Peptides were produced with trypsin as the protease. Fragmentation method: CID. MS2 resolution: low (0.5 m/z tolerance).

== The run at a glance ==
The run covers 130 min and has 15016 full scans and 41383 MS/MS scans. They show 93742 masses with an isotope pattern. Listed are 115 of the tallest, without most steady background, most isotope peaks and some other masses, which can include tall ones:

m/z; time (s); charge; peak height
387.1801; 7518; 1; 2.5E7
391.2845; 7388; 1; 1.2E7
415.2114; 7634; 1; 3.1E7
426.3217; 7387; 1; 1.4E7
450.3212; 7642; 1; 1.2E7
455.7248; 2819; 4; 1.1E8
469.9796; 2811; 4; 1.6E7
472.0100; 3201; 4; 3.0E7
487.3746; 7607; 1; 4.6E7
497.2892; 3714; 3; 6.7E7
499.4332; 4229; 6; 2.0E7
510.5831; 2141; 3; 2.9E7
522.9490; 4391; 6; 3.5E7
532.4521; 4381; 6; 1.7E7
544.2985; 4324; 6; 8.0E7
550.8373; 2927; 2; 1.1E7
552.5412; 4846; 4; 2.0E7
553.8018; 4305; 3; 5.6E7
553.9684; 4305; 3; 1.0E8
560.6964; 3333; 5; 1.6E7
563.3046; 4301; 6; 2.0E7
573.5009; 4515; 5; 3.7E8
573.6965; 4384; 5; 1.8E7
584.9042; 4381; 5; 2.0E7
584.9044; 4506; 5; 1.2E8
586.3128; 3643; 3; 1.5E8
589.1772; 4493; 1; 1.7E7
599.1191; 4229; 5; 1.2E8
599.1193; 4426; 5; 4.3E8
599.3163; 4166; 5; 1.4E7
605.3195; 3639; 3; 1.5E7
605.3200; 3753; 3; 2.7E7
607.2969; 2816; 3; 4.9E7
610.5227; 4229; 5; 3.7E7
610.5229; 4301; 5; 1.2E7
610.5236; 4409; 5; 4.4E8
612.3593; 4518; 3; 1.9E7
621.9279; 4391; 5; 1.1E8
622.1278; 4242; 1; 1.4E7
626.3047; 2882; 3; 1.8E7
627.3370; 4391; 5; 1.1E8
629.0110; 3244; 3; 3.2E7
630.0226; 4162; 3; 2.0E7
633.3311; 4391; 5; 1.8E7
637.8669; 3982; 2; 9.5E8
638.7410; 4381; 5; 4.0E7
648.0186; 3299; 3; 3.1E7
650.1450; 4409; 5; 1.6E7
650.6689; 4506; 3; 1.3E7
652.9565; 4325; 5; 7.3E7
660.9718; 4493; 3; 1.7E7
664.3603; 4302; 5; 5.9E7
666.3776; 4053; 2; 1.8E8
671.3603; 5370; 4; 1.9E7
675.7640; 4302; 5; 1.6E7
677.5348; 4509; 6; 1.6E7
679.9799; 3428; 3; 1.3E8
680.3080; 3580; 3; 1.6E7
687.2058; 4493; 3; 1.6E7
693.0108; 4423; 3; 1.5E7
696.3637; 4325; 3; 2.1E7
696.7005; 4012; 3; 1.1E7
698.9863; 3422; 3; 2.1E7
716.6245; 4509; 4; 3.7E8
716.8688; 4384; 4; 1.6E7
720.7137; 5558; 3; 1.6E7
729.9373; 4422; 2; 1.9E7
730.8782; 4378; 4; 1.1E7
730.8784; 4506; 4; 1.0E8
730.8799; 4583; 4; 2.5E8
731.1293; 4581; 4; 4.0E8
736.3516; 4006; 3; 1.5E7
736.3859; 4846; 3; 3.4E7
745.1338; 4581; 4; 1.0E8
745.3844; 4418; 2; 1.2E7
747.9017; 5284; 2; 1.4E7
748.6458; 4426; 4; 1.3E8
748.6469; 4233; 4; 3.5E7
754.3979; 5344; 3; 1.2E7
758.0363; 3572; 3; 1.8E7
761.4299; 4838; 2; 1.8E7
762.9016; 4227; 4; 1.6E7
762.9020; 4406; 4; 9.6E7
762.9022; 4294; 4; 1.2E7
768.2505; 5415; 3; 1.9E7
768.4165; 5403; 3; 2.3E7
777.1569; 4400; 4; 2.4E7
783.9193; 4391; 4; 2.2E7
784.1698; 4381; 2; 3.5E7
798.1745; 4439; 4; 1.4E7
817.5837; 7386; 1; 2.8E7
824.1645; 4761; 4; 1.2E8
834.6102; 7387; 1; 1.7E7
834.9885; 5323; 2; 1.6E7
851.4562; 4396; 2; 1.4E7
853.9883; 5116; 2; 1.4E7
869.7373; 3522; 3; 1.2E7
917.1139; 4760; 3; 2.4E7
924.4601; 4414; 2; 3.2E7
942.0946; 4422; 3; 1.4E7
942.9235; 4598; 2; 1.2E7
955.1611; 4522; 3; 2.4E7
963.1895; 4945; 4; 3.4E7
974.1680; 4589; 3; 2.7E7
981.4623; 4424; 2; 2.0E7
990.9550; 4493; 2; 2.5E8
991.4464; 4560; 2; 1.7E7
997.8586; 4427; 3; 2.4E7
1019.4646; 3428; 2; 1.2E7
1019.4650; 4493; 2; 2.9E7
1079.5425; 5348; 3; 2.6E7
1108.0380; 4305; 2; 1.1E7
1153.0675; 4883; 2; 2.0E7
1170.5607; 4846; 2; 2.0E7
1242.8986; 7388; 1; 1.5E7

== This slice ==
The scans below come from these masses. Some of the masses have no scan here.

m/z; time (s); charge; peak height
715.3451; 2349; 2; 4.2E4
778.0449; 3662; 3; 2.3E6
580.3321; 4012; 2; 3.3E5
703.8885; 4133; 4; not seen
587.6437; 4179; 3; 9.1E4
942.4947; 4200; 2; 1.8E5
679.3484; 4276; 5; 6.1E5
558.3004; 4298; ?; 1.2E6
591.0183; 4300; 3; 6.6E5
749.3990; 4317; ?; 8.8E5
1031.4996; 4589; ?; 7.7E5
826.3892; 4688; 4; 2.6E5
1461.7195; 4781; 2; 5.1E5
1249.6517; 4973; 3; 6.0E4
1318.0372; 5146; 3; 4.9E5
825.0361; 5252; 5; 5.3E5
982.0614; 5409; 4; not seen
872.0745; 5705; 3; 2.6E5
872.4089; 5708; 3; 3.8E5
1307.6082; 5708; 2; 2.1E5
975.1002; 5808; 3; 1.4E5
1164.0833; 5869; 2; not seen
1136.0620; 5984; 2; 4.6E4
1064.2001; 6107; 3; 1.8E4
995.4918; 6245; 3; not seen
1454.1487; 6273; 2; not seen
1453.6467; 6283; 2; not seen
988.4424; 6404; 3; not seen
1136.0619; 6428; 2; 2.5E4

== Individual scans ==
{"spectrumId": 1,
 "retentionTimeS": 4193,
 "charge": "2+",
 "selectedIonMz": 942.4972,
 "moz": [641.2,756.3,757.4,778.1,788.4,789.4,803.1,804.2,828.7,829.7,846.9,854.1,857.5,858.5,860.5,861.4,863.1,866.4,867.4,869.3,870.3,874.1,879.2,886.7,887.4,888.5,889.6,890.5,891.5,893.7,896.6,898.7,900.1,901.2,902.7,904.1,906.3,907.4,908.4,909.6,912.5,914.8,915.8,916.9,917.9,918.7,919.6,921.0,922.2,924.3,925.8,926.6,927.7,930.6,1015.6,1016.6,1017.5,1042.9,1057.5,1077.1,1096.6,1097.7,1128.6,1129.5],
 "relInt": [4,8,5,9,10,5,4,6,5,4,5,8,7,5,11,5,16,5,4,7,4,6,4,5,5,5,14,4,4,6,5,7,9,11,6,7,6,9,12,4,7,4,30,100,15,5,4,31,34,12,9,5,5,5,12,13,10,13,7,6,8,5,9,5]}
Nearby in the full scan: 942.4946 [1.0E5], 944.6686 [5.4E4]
Ion assignments: -
Proposed sequence: no reliable match

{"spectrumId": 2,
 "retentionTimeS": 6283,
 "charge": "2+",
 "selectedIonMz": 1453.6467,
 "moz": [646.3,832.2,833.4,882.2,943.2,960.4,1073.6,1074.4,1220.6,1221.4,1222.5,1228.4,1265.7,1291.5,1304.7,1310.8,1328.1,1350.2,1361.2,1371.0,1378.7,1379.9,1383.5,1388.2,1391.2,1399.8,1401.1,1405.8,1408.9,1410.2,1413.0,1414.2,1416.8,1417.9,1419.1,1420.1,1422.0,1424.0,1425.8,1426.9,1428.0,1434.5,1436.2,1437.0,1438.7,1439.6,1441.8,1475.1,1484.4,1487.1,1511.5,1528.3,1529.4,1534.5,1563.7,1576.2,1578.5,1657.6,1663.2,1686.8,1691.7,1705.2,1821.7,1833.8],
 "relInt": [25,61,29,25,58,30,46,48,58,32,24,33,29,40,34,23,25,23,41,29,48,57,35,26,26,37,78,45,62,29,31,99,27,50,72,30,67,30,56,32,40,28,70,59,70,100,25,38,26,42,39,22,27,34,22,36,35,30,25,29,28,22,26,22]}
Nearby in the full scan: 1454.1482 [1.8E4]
Ion assignments: 646.3 y5; 832.2 y6; 960.4 y7; 1073.6 y8; 1220.6 y9; 1291.5 y10; 1378.7 y11; 1563.7 y13; 1691.7 y14; 1528.3 b12; 1686.8 b14; 1833.8 b15; 833.4 y6 M+1; 1221.4 y9 M+1
Proposed sequence: NFEMC[Carbamidomethyl]QEFEQNASAFLQWIQETR (0.90)

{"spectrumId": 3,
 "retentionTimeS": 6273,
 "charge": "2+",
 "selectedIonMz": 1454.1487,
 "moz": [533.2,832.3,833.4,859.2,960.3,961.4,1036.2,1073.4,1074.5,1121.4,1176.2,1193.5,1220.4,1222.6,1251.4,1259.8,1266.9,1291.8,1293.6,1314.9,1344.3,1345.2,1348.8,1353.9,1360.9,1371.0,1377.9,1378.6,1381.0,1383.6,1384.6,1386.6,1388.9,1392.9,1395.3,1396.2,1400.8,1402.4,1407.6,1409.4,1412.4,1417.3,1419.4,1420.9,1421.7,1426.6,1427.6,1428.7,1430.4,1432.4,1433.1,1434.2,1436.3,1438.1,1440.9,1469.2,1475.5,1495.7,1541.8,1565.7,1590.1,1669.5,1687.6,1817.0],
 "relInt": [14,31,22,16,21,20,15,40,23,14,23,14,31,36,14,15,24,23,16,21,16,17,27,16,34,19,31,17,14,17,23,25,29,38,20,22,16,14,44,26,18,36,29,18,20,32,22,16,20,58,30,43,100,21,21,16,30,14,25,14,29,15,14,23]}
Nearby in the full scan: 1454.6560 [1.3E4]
Ion assignments: 533.2 y4; 832.3 y6; 960.3 y7; 1073.4 y8; 1220.4 y9; 1291.8 y10; 1378.6 y11; 1669.5 b14-NH3; 1074.5 y8 M+1
Proposed sequence: NFEMC[Carbamidomethyl]QEFEQNASAFLQWIQETR via the M+1 peak (0.45); alternatively NFEMC[Carbamidomethyl]QEFEQN[Deamidated]ASAFLQWIQETR (0.15); alternatively NFEMC[Carbamidomethyl]QEFEQ[Deamidated]NASAFLQWIQETR (0.10); alternatively NFEMC[Carbamidomethyl]Q[Deamidated]EFEQNASAFLQWIQETR (0.05)

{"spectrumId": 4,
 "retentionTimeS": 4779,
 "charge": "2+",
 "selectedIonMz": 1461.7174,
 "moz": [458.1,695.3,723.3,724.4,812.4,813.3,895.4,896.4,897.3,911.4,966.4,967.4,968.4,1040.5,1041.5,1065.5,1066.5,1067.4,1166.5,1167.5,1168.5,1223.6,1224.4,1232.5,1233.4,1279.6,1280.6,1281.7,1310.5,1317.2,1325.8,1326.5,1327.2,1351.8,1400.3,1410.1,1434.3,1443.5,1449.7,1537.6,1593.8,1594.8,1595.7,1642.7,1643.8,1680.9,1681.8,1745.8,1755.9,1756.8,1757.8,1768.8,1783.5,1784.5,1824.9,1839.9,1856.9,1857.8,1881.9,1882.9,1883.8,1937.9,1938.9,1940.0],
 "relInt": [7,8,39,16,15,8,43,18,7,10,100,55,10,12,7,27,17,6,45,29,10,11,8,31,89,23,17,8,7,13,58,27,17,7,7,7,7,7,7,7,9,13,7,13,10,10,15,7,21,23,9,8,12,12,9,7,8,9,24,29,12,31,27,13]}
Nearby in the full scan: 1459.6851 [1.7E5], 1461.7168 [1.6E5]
Ion assignments: 1443.5 b12; 1642.7 b14; 1755.9 b15; 1856.9 b16; 1839.9 b16-NH3; 1643.8 b14 M+1; 1756.8 b15 M+1; 1857.8 b16 M+1
Proposed sequence: EDN[Deamidated]GYKVYWETGAQITSPHDKEILK (0.45); alternatively EDNGYKVYWETGAQ[Deamidated]ITSPHDKEILK (0.10)

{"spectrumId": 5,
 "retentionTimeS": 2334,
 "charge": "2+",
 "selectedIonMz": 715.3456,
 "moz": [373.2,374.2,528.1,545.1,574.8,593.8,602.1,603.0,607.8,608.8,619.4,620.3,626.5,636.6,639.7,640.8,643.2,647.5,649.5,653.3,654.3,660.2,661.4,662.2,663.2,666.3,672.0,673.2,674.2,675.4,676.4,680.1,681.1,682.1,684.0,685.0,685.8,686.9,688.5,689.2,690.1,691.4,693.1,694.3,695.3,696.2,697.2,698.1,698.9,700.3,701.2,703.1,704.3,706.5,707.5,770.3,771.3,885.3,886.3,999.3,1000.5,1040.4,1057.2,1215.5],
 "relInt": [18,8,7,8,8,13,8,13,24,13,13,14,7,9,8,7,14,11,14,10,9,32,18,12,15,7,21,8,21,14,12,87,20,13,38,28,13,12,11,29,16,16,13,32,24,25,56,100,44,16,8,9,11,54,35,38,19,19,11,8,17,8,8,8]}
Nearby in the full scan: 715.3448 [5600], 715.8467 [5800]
Ion assignments: 373.2 y3; 770.3 y6; 885.3 y7; 999.3 y8; 607.8 y10²⁺; 545.1 b5; 660.2 b6; 1057.2 b9; 528.1 b5-NH3; 643.2 b6-NH3; 1040.4 b9-NH3; 706.5 precursor-H2O²⁺; 661.4 b6 M+1; 771.3 y6 M+1; 886.3 y7 M+1
Proposed sequence: [Carbamidomethyl]-GTSQNDPNWVVR (0.30)

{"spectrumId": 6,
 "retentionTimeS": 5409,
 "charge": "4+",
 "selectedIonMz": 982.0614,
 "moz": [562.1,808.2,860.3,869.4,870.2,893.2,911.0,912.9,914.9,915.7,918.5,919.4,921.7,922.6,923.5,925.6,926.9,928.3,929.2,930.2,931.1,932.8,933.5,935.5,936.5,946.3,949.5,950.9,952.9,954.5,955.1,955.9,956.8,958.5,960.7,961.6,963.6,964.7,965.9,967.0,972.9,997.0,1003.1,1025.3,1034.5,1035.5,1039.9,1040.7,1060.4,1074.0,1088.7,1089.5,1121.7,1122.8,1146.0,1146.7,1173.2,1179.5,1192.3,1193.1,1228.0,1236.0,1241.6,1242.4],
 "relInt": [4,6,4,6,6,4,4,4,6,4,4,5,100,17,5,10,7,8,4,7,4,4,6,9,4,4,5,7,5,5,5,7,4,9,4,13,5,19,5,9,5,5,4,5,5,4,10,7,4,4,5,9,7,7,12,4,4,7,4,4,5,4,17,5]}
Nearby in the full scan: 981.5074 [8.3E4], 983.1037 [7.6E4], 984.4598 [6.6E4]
Ion assignments: 921.7 y9; 1121.7 y11; 964.7 y19²⁺ or b28³⁺; 1146.0 b33³⁺ or b22-NH3²⁺; 1241.6 b36³⁺ or y24-NH3²⁺; 922.6 y9 M+1
Proposed sequence: IVAPISDSPKPPPQRVTLTLPVLNAAQSIIFVATGEGK (0.90)

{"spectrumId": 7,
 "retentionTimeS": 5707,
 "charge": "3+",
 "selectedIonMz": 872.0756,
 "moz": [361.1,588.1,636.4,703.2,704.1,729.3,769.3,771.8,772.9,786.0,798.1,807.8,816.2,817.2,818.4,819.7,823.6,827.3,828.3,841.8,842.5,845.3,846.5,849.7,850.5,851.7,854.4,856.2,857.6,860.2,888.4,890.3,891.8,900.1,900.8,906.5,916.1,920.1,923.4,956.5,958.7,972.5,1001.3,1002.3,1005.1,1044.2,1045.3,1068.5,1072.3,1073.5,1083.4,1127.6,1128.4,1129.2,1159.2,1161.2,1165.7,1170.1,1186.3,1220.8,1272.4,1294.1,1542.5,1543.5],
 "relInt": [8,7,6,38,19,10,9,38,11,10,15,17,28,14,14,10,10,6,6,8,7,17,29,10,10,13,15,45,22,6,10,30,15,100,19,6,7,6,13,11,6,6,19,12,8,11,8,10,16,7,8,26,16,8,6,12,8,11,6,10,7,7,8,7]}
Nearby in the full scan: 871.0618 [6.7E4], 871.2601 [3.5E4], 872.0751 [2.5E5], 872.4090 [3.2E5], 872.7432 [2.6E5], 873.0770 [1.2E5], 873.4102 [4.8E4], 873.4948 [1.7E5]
Ion assignments: 361.1 y3; 588.1 y5; 703.2 y6; 816.2 y7; 1001.3 y9; 1072.3 y10; 729.3 y14²⁺; 786.0 y15²⁺; 849.7 y16²⁺; 923.4 y17²⁺; 769.3 b6; 916.1 b7; 1044.2 b8; 1542.5 b13; 771.8 b13²⁺; 807.8 b14²⁺; 900.1 b16²⁺; 956.5 b17²⁺; 1127.6 b20²⁺; 1220.8 b22²⁺; 704.1 y6 M+1; 817.2 y7 M+1; 1002.3 y9 M+1; 1045.3 b8 M+1; 1073.5 y10 M+1; 1543.5 b13 M+1
Proposed sequence: IYDDDFFQNLDGVANALDNIDAR (0.90)

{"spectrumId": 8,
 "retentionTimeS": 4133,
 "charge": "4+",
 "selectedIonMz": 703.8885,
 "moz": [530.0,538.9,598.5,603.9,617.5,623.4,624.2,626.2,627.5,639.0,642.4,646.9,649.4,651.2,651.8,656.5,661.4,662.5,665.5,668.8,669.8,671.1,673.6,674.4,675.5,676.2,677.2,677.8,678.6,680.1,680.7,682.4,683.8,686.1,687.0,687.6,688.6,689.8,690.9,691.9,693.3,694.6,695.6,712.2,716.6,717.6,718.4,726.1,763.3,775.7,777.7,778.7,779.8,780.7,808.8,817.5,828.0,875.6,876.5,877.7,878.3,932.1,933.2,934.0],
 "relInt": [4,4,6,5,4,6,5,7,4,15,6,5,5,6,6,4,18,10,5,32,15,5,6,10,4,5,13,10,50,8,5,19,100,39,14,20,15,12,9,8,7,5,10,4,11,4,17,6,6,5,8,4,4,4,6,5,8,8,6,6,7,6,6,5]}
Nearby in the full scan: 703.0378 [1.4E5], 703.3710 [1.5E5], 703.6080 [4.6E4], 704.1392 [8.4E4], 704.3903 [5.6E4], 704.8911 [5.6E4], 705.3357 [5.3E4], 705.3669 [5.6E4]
Ion assignments: -
Proposed sequence: unidentified

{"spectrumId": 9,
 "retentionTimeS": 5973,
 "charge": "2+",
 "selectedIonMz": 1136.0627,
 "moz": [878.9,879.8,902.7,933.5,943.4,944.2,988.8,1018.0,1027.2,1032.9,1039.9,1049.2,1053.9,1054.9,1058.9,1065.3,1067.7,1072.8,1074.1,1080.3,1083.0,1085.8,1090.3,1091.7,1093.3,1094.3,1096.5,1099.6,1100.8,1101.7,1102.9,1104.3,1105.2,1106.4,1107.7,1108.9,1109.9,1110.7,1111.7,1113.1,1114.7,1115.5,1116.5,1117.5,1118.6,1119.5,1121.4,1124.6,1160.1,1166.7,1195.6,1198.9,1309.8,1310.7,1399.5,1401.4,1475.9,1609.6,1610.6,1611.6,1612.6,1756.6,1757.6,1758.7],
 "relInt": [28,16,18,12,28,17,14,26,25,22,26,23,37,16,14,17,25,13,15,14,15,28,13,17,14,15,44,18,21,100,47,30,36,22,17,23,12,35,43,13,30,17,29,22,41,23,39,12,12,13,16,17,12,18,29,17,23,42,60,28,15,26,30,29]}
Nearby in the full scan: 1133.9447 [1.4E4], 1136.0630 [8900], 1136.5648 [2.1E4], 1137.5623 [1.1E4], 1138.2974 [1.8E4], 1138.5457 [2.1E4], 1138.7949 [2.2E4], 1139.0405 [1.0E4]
Ion assignments: -
Proposed sequence: no confident match

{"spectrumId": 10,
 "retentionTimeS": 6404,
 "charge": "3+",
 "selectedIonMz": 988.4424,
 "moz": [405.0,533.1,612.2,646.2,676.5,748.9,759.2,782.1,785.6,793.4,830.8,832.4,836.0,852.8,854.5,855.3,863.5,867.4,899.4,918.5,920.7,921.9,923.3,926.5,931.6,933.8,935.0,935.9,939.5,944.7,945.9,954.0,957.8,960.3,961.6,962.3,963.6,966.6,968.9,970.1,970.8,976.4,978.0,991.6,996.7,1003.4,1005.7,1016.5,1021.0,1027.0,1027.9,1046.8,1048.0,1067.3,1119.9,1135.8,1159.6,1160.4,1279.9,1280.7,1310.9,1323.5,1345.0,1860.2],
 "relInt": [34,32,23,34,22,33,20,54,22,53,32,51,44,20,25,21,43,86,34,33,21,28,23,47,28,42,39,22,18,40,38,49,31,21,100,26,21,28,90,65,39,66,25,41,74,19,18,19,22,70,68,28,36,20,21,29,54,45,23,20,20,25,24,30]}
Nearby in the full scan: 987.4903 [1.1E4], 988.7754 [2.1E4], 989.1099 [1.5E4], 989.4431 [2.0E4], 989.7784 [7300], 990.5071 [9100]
Ion assignments: 405.0 y3; 533.1 y4; 646.2 y5; 832.4 y6; 960.3 y7; 1323.5 y21²⁺; 867.4 b6; 793.4 b12²⁺; 945.9 b15²⁺; 1159.6 b18²⁺; 1279.9 b20²⁺; 1345.0 b21²⁺; 748.9 b11-H2O²⁺; 863.5 b14-H2O²⁺
Proposed sequence: [Carbamidomethyl]-NFEMC[Carbamidomethyl]QEFEQNASAFLQWIQETR (0.40)

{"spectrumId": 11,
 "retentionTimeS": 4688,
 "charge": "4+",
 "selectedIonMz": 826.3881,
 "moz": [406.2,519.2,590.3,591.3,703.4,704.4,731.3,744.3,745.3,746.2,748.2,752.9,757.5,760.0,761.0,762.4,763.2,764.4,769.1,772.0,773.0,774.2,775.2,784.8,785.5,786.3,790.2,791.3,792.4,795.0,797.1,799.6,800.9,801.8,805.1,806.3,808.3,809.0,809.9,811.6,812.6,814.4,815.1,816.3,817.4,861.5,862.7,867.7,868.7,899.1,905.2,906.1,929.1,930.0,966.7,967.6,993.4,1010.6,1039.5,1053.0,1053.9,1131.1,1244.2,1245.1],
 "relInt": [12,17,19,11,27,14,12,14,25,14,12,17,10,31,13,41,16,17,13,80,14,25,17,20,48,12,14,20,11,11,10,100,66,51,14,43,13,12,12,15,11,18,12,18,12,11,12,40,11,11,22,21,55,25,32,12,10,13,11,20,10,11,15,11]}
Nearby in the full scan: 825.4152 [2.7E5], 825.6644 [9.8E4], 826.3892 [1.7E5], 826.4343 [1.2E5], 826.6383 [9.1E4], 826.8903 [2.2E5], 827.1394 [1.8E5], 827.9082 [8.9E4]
Ion assignments: 406.2 y3; 519.2 y4; 590.3 y5; 703.4 y6; 816.3 y7; 1244.2 b21²⁺; 867.7 b22³⁺; 929.1 b24³⁺; 966.7 b25³⁺; 704.4 y6 M+1; 817.4 y7 M+1
Proposed sequence: IRLEEVDDADDYDNRESGC[Carbamidomethyl]SFLLALMQK (0.90)

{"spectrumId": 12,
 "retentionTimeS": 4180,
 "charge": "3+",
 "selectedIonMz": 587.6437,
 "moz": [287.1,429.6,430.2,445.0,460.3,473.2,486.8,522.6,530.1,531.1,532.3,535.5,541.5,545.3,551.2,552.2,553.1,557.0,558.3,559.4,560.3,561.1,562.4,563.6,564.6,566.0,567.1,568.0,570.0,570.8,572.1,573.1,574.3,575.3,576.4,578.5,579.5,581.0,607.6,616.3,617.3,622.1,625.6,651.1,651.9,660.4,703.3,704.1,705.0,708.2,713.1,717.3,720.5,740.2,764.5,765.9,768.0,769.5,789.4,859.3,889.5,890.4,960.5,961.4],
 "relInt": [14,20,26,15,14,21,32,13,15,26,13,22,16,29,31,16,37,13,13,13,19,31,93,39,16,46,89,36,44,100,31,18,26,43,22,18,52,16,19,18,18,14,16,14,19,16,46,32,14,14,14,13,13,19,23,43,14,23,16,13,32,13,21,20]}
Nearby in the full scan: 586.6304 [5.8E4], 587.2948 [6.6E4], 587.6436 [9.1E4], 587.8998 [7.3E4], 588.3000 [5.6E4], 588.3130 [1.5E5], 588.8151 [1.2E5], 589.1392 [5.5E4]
Ion assignments: 460.3 y4; 660.4 y6; 789.4 y7; 859.3 b8; 430.2 b8²⁺; 486.8 b9²⁺; 551.2 b10²⁺; 708.2 b13²⁺; 764.5 b14²⁺
Proposed sequence: RDDTWGGAIEISILSK (0.90)

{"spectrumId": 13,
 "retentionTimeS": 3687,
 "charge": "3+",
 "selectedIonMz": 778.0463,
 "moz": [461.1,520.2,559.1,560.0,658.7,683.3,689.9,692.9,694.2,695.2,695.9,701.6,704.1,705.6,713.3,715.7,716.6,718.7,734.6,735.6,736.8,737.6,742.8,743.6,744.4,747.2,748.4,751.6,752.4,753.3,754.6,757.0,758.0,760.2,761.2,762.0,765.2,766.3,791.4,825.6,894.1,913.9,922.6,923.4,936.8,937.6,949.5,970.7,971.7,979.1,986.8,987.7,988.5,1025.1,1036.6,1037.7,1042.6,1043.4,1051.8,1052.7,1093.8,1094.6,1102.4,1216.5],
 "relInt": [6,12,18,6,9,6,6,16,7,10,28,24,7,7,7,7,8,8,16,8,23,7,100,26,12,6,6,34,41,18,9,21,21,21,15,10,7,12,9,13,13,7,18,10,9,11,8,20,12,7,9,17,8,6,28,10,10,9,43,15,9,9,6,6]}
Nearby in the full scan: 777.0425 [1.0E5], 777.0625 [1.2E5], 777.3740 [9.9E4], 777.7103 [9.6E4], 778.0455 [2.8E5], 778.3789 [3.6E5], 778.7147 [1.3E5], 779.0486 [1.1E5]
Ion assignments: 559.1 y10²⁺; 716.6 y13²⁺; 751.6 y14²⁺; 825.6 y15²⁺; 894.1 y16²⁺; 922.6 y17²⁺; 658.7 y18³⁺; 1051.8 y19²⁺; 701.6 y19³⁺; 734.6 y20³⁺; 683.3 b6; 1216.5 b11; 936.8 b17²⁺; 1036.6 b19²⁺; 1093.8 b20²⁺
Proposed sequence: MVEEGHFAAEDIASRVESLNK (0.99)

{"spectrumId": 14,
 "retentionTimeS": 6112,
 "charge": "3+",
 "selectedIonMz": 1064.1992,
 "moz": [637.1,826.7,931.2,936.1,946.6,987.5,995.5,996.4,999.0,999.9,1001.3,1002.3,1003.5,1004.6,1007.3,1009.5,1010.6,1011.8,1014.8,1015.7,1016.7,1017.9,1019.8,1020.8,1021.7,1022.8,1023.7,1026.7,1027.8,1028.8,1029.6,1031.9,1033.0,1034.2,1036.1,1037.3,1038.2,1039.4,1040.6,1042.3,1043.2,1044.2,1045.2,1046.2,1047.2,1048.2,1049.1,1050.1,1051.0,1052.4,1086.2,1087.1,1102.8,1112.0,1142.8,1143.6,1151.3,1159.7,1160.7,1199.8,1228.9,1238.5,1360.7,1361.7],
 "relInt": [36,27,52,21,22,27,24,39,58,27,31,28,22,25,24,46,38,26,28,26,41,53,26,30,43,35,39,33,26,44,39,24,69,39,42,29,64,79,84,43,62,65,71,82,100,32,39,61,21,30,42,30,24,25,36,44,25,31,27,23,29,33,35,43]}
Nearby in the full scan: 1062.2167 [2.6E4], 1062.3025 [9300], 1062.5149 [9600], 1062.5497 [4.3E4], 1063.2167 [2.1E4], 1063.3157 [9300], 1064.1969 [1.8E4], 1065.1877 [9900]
Ion assignments: 936.1 y18²⁺; 1086.2 y20²⁺; 1159.7 y21²⁺; 1360.7 y24²⁺
Proposed sequence: DAVALC[Carbamidomethyl]ELFNWLEQEVPKGGVTEISAADK via the M+1 peak (0.90)

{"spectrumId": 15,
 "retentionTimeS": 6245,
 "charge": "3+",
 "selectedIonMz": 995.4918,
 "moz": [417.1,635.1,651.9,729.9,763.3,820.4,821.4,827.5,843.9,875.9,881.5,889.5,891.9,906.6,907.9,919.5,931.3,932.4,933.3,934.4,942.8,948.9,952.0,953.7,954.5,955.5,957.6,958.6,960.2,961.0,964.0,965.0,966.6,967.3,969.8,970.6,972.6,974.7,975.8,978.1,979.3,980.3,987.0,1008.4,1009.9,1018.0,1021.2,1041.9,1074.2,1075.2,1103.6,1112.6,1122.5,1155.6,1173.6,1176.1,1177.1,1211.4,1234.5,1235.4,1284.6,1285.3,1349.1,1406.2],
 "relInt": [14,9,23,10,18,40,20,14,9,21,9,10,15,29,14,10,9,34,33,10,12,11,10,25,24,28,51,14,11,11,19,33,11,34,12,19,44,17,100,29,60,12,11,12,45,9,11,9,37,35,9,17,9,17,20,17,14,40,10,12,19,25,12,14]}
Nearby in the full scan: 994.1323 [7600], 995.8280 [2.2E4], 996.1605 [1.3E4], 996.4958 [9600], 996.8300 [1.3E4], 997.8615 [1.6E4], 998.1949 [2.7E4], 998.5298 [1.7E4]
Ion assignments: 417.1 y3; 635.1 y5; 763.3 y6; 820.4 y7; 1234.5 y11; 875.9 b15²⁺; 932.4 b16²⁺; 975.8 b17²⁺; 1211.4 b22²⁺; 1284.6 b23²⁺; 1349.1 b24²⁺ or y24²⁺; 821.4 y7 M+1
Proposed sequence: [Carbamidomethyl]-AC[Carbamidomethyl]HILEC[Carbamidomethyl]PEGLAQDVISTIGQAFELR (0.20); alternatively AC[Carbamidomethyl]H[Carbamidomethyl]ILEC[Carbamidomethyl]PEGLAQDVISTIGQAFELR (0.10)

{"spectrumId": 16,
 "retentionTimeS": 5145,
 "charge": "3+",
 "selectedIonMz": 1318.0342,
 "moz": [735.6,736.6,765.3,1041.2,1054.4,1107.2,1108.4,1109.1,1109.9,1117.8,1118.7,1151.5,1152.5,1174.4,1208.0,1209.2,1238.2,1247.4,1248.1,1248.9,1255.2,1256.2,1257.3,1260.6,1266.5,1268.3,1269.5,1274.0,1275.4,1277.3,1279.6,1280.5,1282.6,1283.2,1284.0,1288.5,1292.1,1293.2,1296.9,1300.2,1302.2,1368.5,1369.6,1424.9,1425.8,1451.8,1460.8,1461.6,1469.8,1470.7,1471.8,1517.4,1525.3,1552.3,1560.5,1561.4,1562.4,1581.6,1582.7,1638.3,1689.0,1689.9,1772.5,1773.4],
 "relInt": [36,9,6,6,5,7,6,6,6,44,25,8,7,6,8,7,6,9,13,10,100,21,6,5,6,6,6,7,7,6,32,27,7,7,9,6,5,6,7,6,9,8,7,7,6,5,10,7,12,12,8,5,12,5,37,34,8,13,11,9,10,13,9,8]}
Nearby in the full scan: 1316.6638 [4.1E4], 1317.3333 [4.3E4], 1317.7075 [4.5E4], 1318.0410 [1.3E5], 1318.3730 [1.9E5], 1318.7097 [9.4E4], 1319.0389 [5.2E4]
Ion assignments: 1117.8 y19²⁺; 1460.8 y25²⁺; 1525.3 y26²⁺; 1581.6 y27²⁺; 1638.3 y28²⁺; 1689.0 y29²⁺; 1208.0 y32³⁺; 1772.5 b33²⁺; 1302.2 y22-H2O²⁺; 1689.9 a17
Proposed sequence: DGSASGTTLLEALDC[Carbamidomethyl]ILPPTRPTDKPLRLPLQ[Deamidated]DVYK (0.25); alternatively DGSASGTTLLEALDC[Carbamidomethyl]ILPPTR[Deamidated]PTDKPLRLPLQDVYK (0.10); alternatively DGSASGTTLLEALDC[Carbamidomethyl]ILPPTRPTDKPLRLPLQDVYK via the M+1 peak (0.10)

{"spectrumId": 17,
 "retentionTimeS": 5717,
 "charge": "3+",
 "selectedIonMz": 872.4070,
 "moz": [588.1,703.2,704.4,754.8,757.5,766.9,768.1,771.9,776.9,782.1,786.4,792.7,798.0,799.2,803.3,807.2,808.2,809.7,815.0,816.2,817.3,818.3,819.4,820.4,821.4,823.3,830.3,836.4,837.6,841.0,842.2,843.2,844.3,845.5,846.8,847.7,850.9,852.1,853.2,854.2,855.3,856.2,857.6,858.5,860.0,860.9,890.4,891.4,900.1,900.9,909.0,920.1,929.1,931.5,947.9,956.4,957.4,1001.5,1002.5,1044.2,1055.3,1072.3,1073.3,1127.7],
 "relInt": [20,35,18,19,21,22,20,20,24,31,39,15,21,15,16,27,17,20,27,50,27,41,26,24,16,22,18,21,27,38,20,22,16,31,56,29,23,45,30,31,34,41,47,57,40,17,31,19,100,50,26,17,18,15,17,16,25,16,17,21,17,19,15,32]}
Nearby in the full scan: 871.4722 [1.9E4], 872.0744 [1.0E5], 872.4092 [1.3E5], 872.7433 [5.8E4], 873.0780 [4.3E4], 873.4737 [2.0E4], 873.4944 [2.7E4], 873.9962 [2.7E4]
Ion assignments: 703.2 y6; 816.2 y7; 1001.5 y9; 771.9 b13²⁺; 900.1 b16²⁺; 956.4 b17²⁺; 1127.7 b20²⁺; 704.4 y6 M+1; 817.3 y7 M+1
Proposed sequence: IYDDDFFQNLDGVANALDNIDAR via the M+1 peak (0.35)

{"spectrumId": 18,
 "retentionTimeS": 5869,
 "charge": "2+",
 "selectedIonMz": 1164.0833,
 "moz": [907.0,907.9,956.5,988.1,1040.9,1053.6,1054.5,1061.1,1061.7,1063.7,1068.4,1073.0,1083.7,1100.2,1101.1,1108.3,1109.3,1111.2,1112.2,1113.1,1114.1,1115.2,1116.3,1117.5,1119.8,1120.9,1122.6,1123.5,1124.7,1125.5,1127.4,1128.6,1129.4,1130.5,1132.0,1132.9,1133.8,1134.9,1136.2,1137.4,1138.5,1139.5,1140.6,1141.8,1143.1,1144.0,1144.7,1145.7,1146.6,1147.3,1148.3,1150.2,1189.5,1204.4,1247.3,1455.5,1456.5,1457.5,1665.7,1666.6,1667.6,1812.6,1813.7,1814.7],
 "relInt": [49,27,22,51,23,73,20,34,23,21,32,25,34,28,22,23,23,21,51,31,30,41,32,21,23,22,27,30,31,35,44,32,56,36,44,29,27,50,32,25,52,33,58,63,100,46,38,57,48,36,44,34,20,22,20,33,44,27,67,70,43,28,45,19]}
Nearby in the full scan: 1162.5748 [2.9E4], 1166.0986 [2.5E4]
Ion assignments: 956.5 y9; 1144.7 y10; 1455.5 y13; 1665.7 y15; 1812.6 y16; 907.0 y16²⁺; 1063.7 y19²⁺; 1068.4 b10; 1666.6 y15 M+1
Proposed sequence: NSTIVFPLPVDM[Carbamidomethyl]LQGIMGSNH (0.30)

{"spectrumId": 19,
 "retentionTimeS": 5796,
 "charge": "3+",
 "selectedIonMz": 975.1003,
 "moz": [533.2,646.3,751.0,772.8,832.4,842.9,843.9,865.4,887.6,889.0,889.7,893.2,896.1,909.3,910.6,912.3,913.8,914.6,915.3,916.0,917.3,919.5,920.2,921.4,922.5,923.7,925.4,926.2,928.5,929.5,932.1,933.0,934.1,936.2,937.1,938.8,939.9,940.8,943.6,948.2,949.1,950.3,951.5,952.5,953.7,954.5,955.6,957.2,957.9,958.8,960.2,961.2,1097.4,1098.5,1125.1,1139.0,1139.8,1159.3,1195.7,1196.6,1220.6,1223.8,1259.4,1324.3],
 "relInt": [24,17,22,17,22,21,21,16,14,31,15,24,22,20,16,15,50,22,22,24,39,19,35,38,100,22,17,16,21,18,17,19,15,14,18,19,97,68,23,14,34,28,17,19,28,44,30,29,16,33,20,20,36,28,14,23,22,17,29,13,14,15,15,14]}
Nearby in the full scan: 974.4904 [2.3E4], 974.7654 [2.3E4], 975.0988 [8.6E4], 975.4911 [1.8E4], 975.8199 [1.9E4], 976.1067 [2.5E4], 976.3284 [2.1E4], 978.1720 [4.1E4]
Ion assignments: 533.2 y4; 646.3 y5; 832.4 y6; 1220.6 y9; 772.8 b12²⁺; 925.4 b15²⁺; 1139.0 b18²⁺; 1195.7 b19²⁺; 1324.3 b21²⁺
Proposed sequence: NFEM[Oxidation]C[Carbamidomethyl]QEFEQNASAFLQWIQETR via the M+1 peak (0.90)

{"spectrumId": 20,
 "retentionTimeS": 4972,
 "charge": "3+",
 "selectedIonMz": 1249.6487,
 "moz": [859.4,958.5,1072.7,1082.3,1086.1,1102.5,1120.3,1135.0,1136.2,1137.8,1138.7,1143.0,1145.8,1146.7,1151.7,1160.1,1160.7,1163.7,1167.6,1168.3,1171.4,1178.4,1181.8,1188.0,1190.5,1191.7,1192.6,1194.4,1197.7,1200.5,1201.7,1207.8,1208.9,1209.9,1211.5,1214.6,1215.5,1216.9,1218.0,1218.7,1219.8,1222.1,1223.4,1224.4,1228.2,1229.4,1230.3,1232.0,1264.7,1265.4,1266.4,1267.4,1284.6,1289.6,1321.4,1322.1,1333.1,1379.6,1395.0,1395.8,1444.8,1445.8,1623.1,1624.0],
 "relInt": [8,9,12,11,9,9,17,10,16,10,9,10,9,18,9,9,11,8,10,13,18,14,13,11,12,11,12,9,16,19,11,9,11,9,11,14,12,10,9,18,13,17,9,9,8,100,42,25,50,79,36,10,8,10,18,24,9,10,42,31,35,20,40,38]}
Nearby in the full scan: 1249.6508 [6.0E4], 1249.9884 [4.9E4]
Ion assignments: 1072.7 y19²⁺; 1229.4 y22²⁺; 1264.7 y23²⁺; 1321.4 y24²⁺; 1395.0 y25²⁺; 1623.1 y29²⁺; 859.4 b8; 958.5 b9; 1218.7 b11; 1289.6 b12; 1219.8 b11 M+1
Proposed sequence: TAELSPFIVFIAPTDQGTQTEALQQLQKDSEAIR via the M+1 peak (0.55)

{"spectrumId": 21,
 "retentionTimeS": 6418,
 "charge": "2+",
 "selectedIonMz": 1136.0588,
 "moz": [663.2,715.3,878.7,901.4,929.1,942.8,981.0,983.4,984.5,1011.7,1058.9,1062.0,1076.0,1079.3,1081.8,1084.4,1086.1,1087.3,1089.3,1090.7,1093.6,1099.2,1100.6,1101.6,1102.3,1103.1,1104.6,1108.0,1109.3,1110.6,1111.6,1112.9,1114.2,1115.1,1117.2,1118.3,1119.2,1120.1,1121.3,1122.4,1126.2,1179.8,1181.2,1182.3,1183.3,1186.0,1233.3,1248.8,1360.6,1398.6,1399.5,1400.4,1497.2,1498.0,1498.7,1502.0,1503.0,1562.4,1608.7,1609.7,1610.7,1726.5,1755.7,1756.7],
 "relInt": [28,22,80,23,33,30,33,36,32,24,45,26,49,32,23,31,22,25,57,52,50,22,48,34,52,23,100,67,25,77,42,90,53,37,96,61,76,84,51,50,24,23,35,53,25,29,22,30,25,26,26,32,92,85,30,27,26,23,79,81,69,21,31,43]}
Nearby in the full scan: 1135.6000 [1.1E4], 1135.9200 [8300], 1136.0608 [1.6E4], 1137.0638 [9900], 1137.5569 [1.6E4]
Ion assignments: -
Proposed sequence: no confident match

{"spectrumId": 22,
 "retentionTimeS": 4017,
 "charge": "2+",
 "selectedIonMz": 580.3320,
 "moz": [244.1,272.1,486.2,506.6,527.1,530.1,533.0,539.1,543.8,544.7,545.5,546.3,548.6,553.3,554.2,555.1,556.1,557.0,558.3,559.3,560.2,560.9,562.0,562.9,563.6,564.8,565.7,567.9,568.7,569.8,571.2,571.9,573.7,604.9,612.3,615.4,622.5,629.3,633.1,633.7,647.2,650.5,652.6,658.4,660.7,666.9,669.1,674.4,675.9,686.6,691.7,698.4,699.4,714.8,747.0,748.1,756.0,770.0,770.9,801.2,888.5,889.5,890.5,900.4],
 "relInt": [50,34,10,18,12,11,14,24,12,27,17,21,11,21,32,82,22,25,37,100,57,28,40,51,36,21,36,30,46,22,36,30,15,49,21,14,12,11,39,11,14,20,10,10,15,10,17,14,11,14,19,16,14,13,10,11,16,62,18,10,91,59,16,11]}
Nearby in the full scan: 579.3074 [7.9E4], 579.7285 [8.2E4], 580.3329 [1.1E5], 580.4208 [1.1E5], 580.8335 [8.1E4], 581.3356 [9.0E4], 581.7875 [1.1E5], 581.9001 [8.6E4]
Ion assignments: 486.2 y4; 615.4 y5; 888.5 y8; 272.1 b2; 674.4 b6; 900.4 b8; 244.1 a2; 571.2 precursor-H2O²⁺; 889.5 y8 M+1
Proposed sequence: D[Carbamidomethyl]VSSVELLLK (0.30); alternatively [Carbamidomethyl]-DVSSVELLLK (0.15)

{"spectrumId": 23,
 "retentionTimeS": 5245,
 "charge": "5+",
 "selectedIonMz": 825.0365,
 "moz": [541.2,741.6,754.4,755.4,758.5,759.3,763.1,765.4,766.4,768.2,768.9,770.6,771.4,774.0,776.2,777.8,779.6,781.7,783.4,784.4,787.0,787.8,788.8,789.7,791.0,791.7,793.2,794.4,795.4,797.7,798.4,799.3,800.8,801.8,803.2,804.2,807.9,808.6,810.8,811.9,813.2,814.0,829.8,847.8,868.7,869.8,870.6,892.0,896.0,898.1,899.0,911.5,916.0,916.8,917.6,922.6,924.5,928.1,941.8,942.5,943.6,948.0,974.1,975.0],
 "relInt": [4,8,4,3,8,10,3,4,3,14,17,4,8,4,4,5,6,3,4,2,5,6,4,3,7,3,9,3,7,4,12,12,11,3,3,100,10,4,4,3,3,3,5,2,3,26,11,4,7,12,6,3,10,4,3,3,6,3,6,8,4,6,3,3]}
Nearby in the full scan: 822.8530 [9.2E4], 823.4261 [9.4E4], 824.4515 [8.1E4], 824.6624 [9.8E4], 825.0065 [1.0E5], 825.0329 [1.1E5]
Ion assignments: -
Proposed sequence: none found

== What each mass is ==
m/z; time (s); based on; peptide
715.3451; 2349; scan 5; [Carbamidomethyl]-GTSQNDPNWVVR (only a guess)
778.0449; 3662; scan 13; MVEEGHFAAEDIASRVESLNK
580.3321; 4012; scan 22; D[Carbamidomethyl]VSSVELLLK (only a guess)
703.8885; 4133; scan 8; no label
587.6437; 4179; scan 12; RDDTWGGAIEISILSK
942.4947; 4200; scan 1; no label
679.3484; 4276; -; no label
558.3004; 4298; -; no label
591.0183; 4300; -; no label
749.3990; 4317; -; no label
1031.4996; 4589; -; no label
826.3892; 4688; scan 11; IRLEEVDDADDYDNRESGC[Carbamidomethyl]SFLLALMQK
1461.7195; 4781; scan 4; EDN[Deamidated]GYKVYWETGAQITSPHDKEILK (only a guess)
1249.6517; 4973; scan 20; TAELSPFIVFIAPTDQGTQTEALQQLQKDSEAIR via the M+1 peak (uncertain)
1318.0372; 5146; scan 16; DGSASGTTLLEALDC[Carbamidomethyl]ILPPTRPTDKPLRLPLQ[Deamidated]DVYK (only a guess)
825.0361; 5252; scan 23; no label
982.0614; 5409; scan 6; IVAPISDSPKPPPQRVTLTLPVLNAAQSIIFVATGEGK
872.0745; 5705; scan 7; IYDDDFFQNLDGVANALDNIDAR
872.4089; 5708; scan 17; IYDDDFFQNLDGVANALDNIDAR via the M+1 peak (only a guess)
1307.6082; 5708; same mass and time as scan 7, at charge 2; IYDDDFFQNLDGVANALDNIDAR
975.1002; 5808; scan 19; NFEM[Oxidation]C[Carbamidomethyl]QEFEQNASAFLQWIQETR via the M+1 peak
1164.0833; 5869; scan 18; NSTIVFPLPVDM[Carbamidomethyl]LQGIMGSNH (only a guess)
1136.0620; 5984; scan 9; no label
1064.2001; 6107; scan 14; DAVALC[Carbamidomethyl]ELFNWLEQEVPKGGVTEISAADK via the M+1 peak
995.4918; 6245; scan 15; [Carbamidomethyl]-AC[Carbamidomethyl]HILEC[Carbamidomethyl]PEGLAQDVISTIGQAFELR (only a guess)
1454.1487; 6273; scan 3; NFEMC[Carbamidomethyl]QEFEQNASAFLQWIQETR via the M+1 peak (only a guess)
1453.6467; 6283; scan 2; NFEMC[Carbamidomethyl]QEFEQNASAFLQWIQETR
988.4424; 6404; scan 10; [Carbamidomethyl]-NFEMC[Carbamidomethyl]QEFEQNASAFLQWIQETR (only a guess)
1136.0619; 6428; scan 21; no label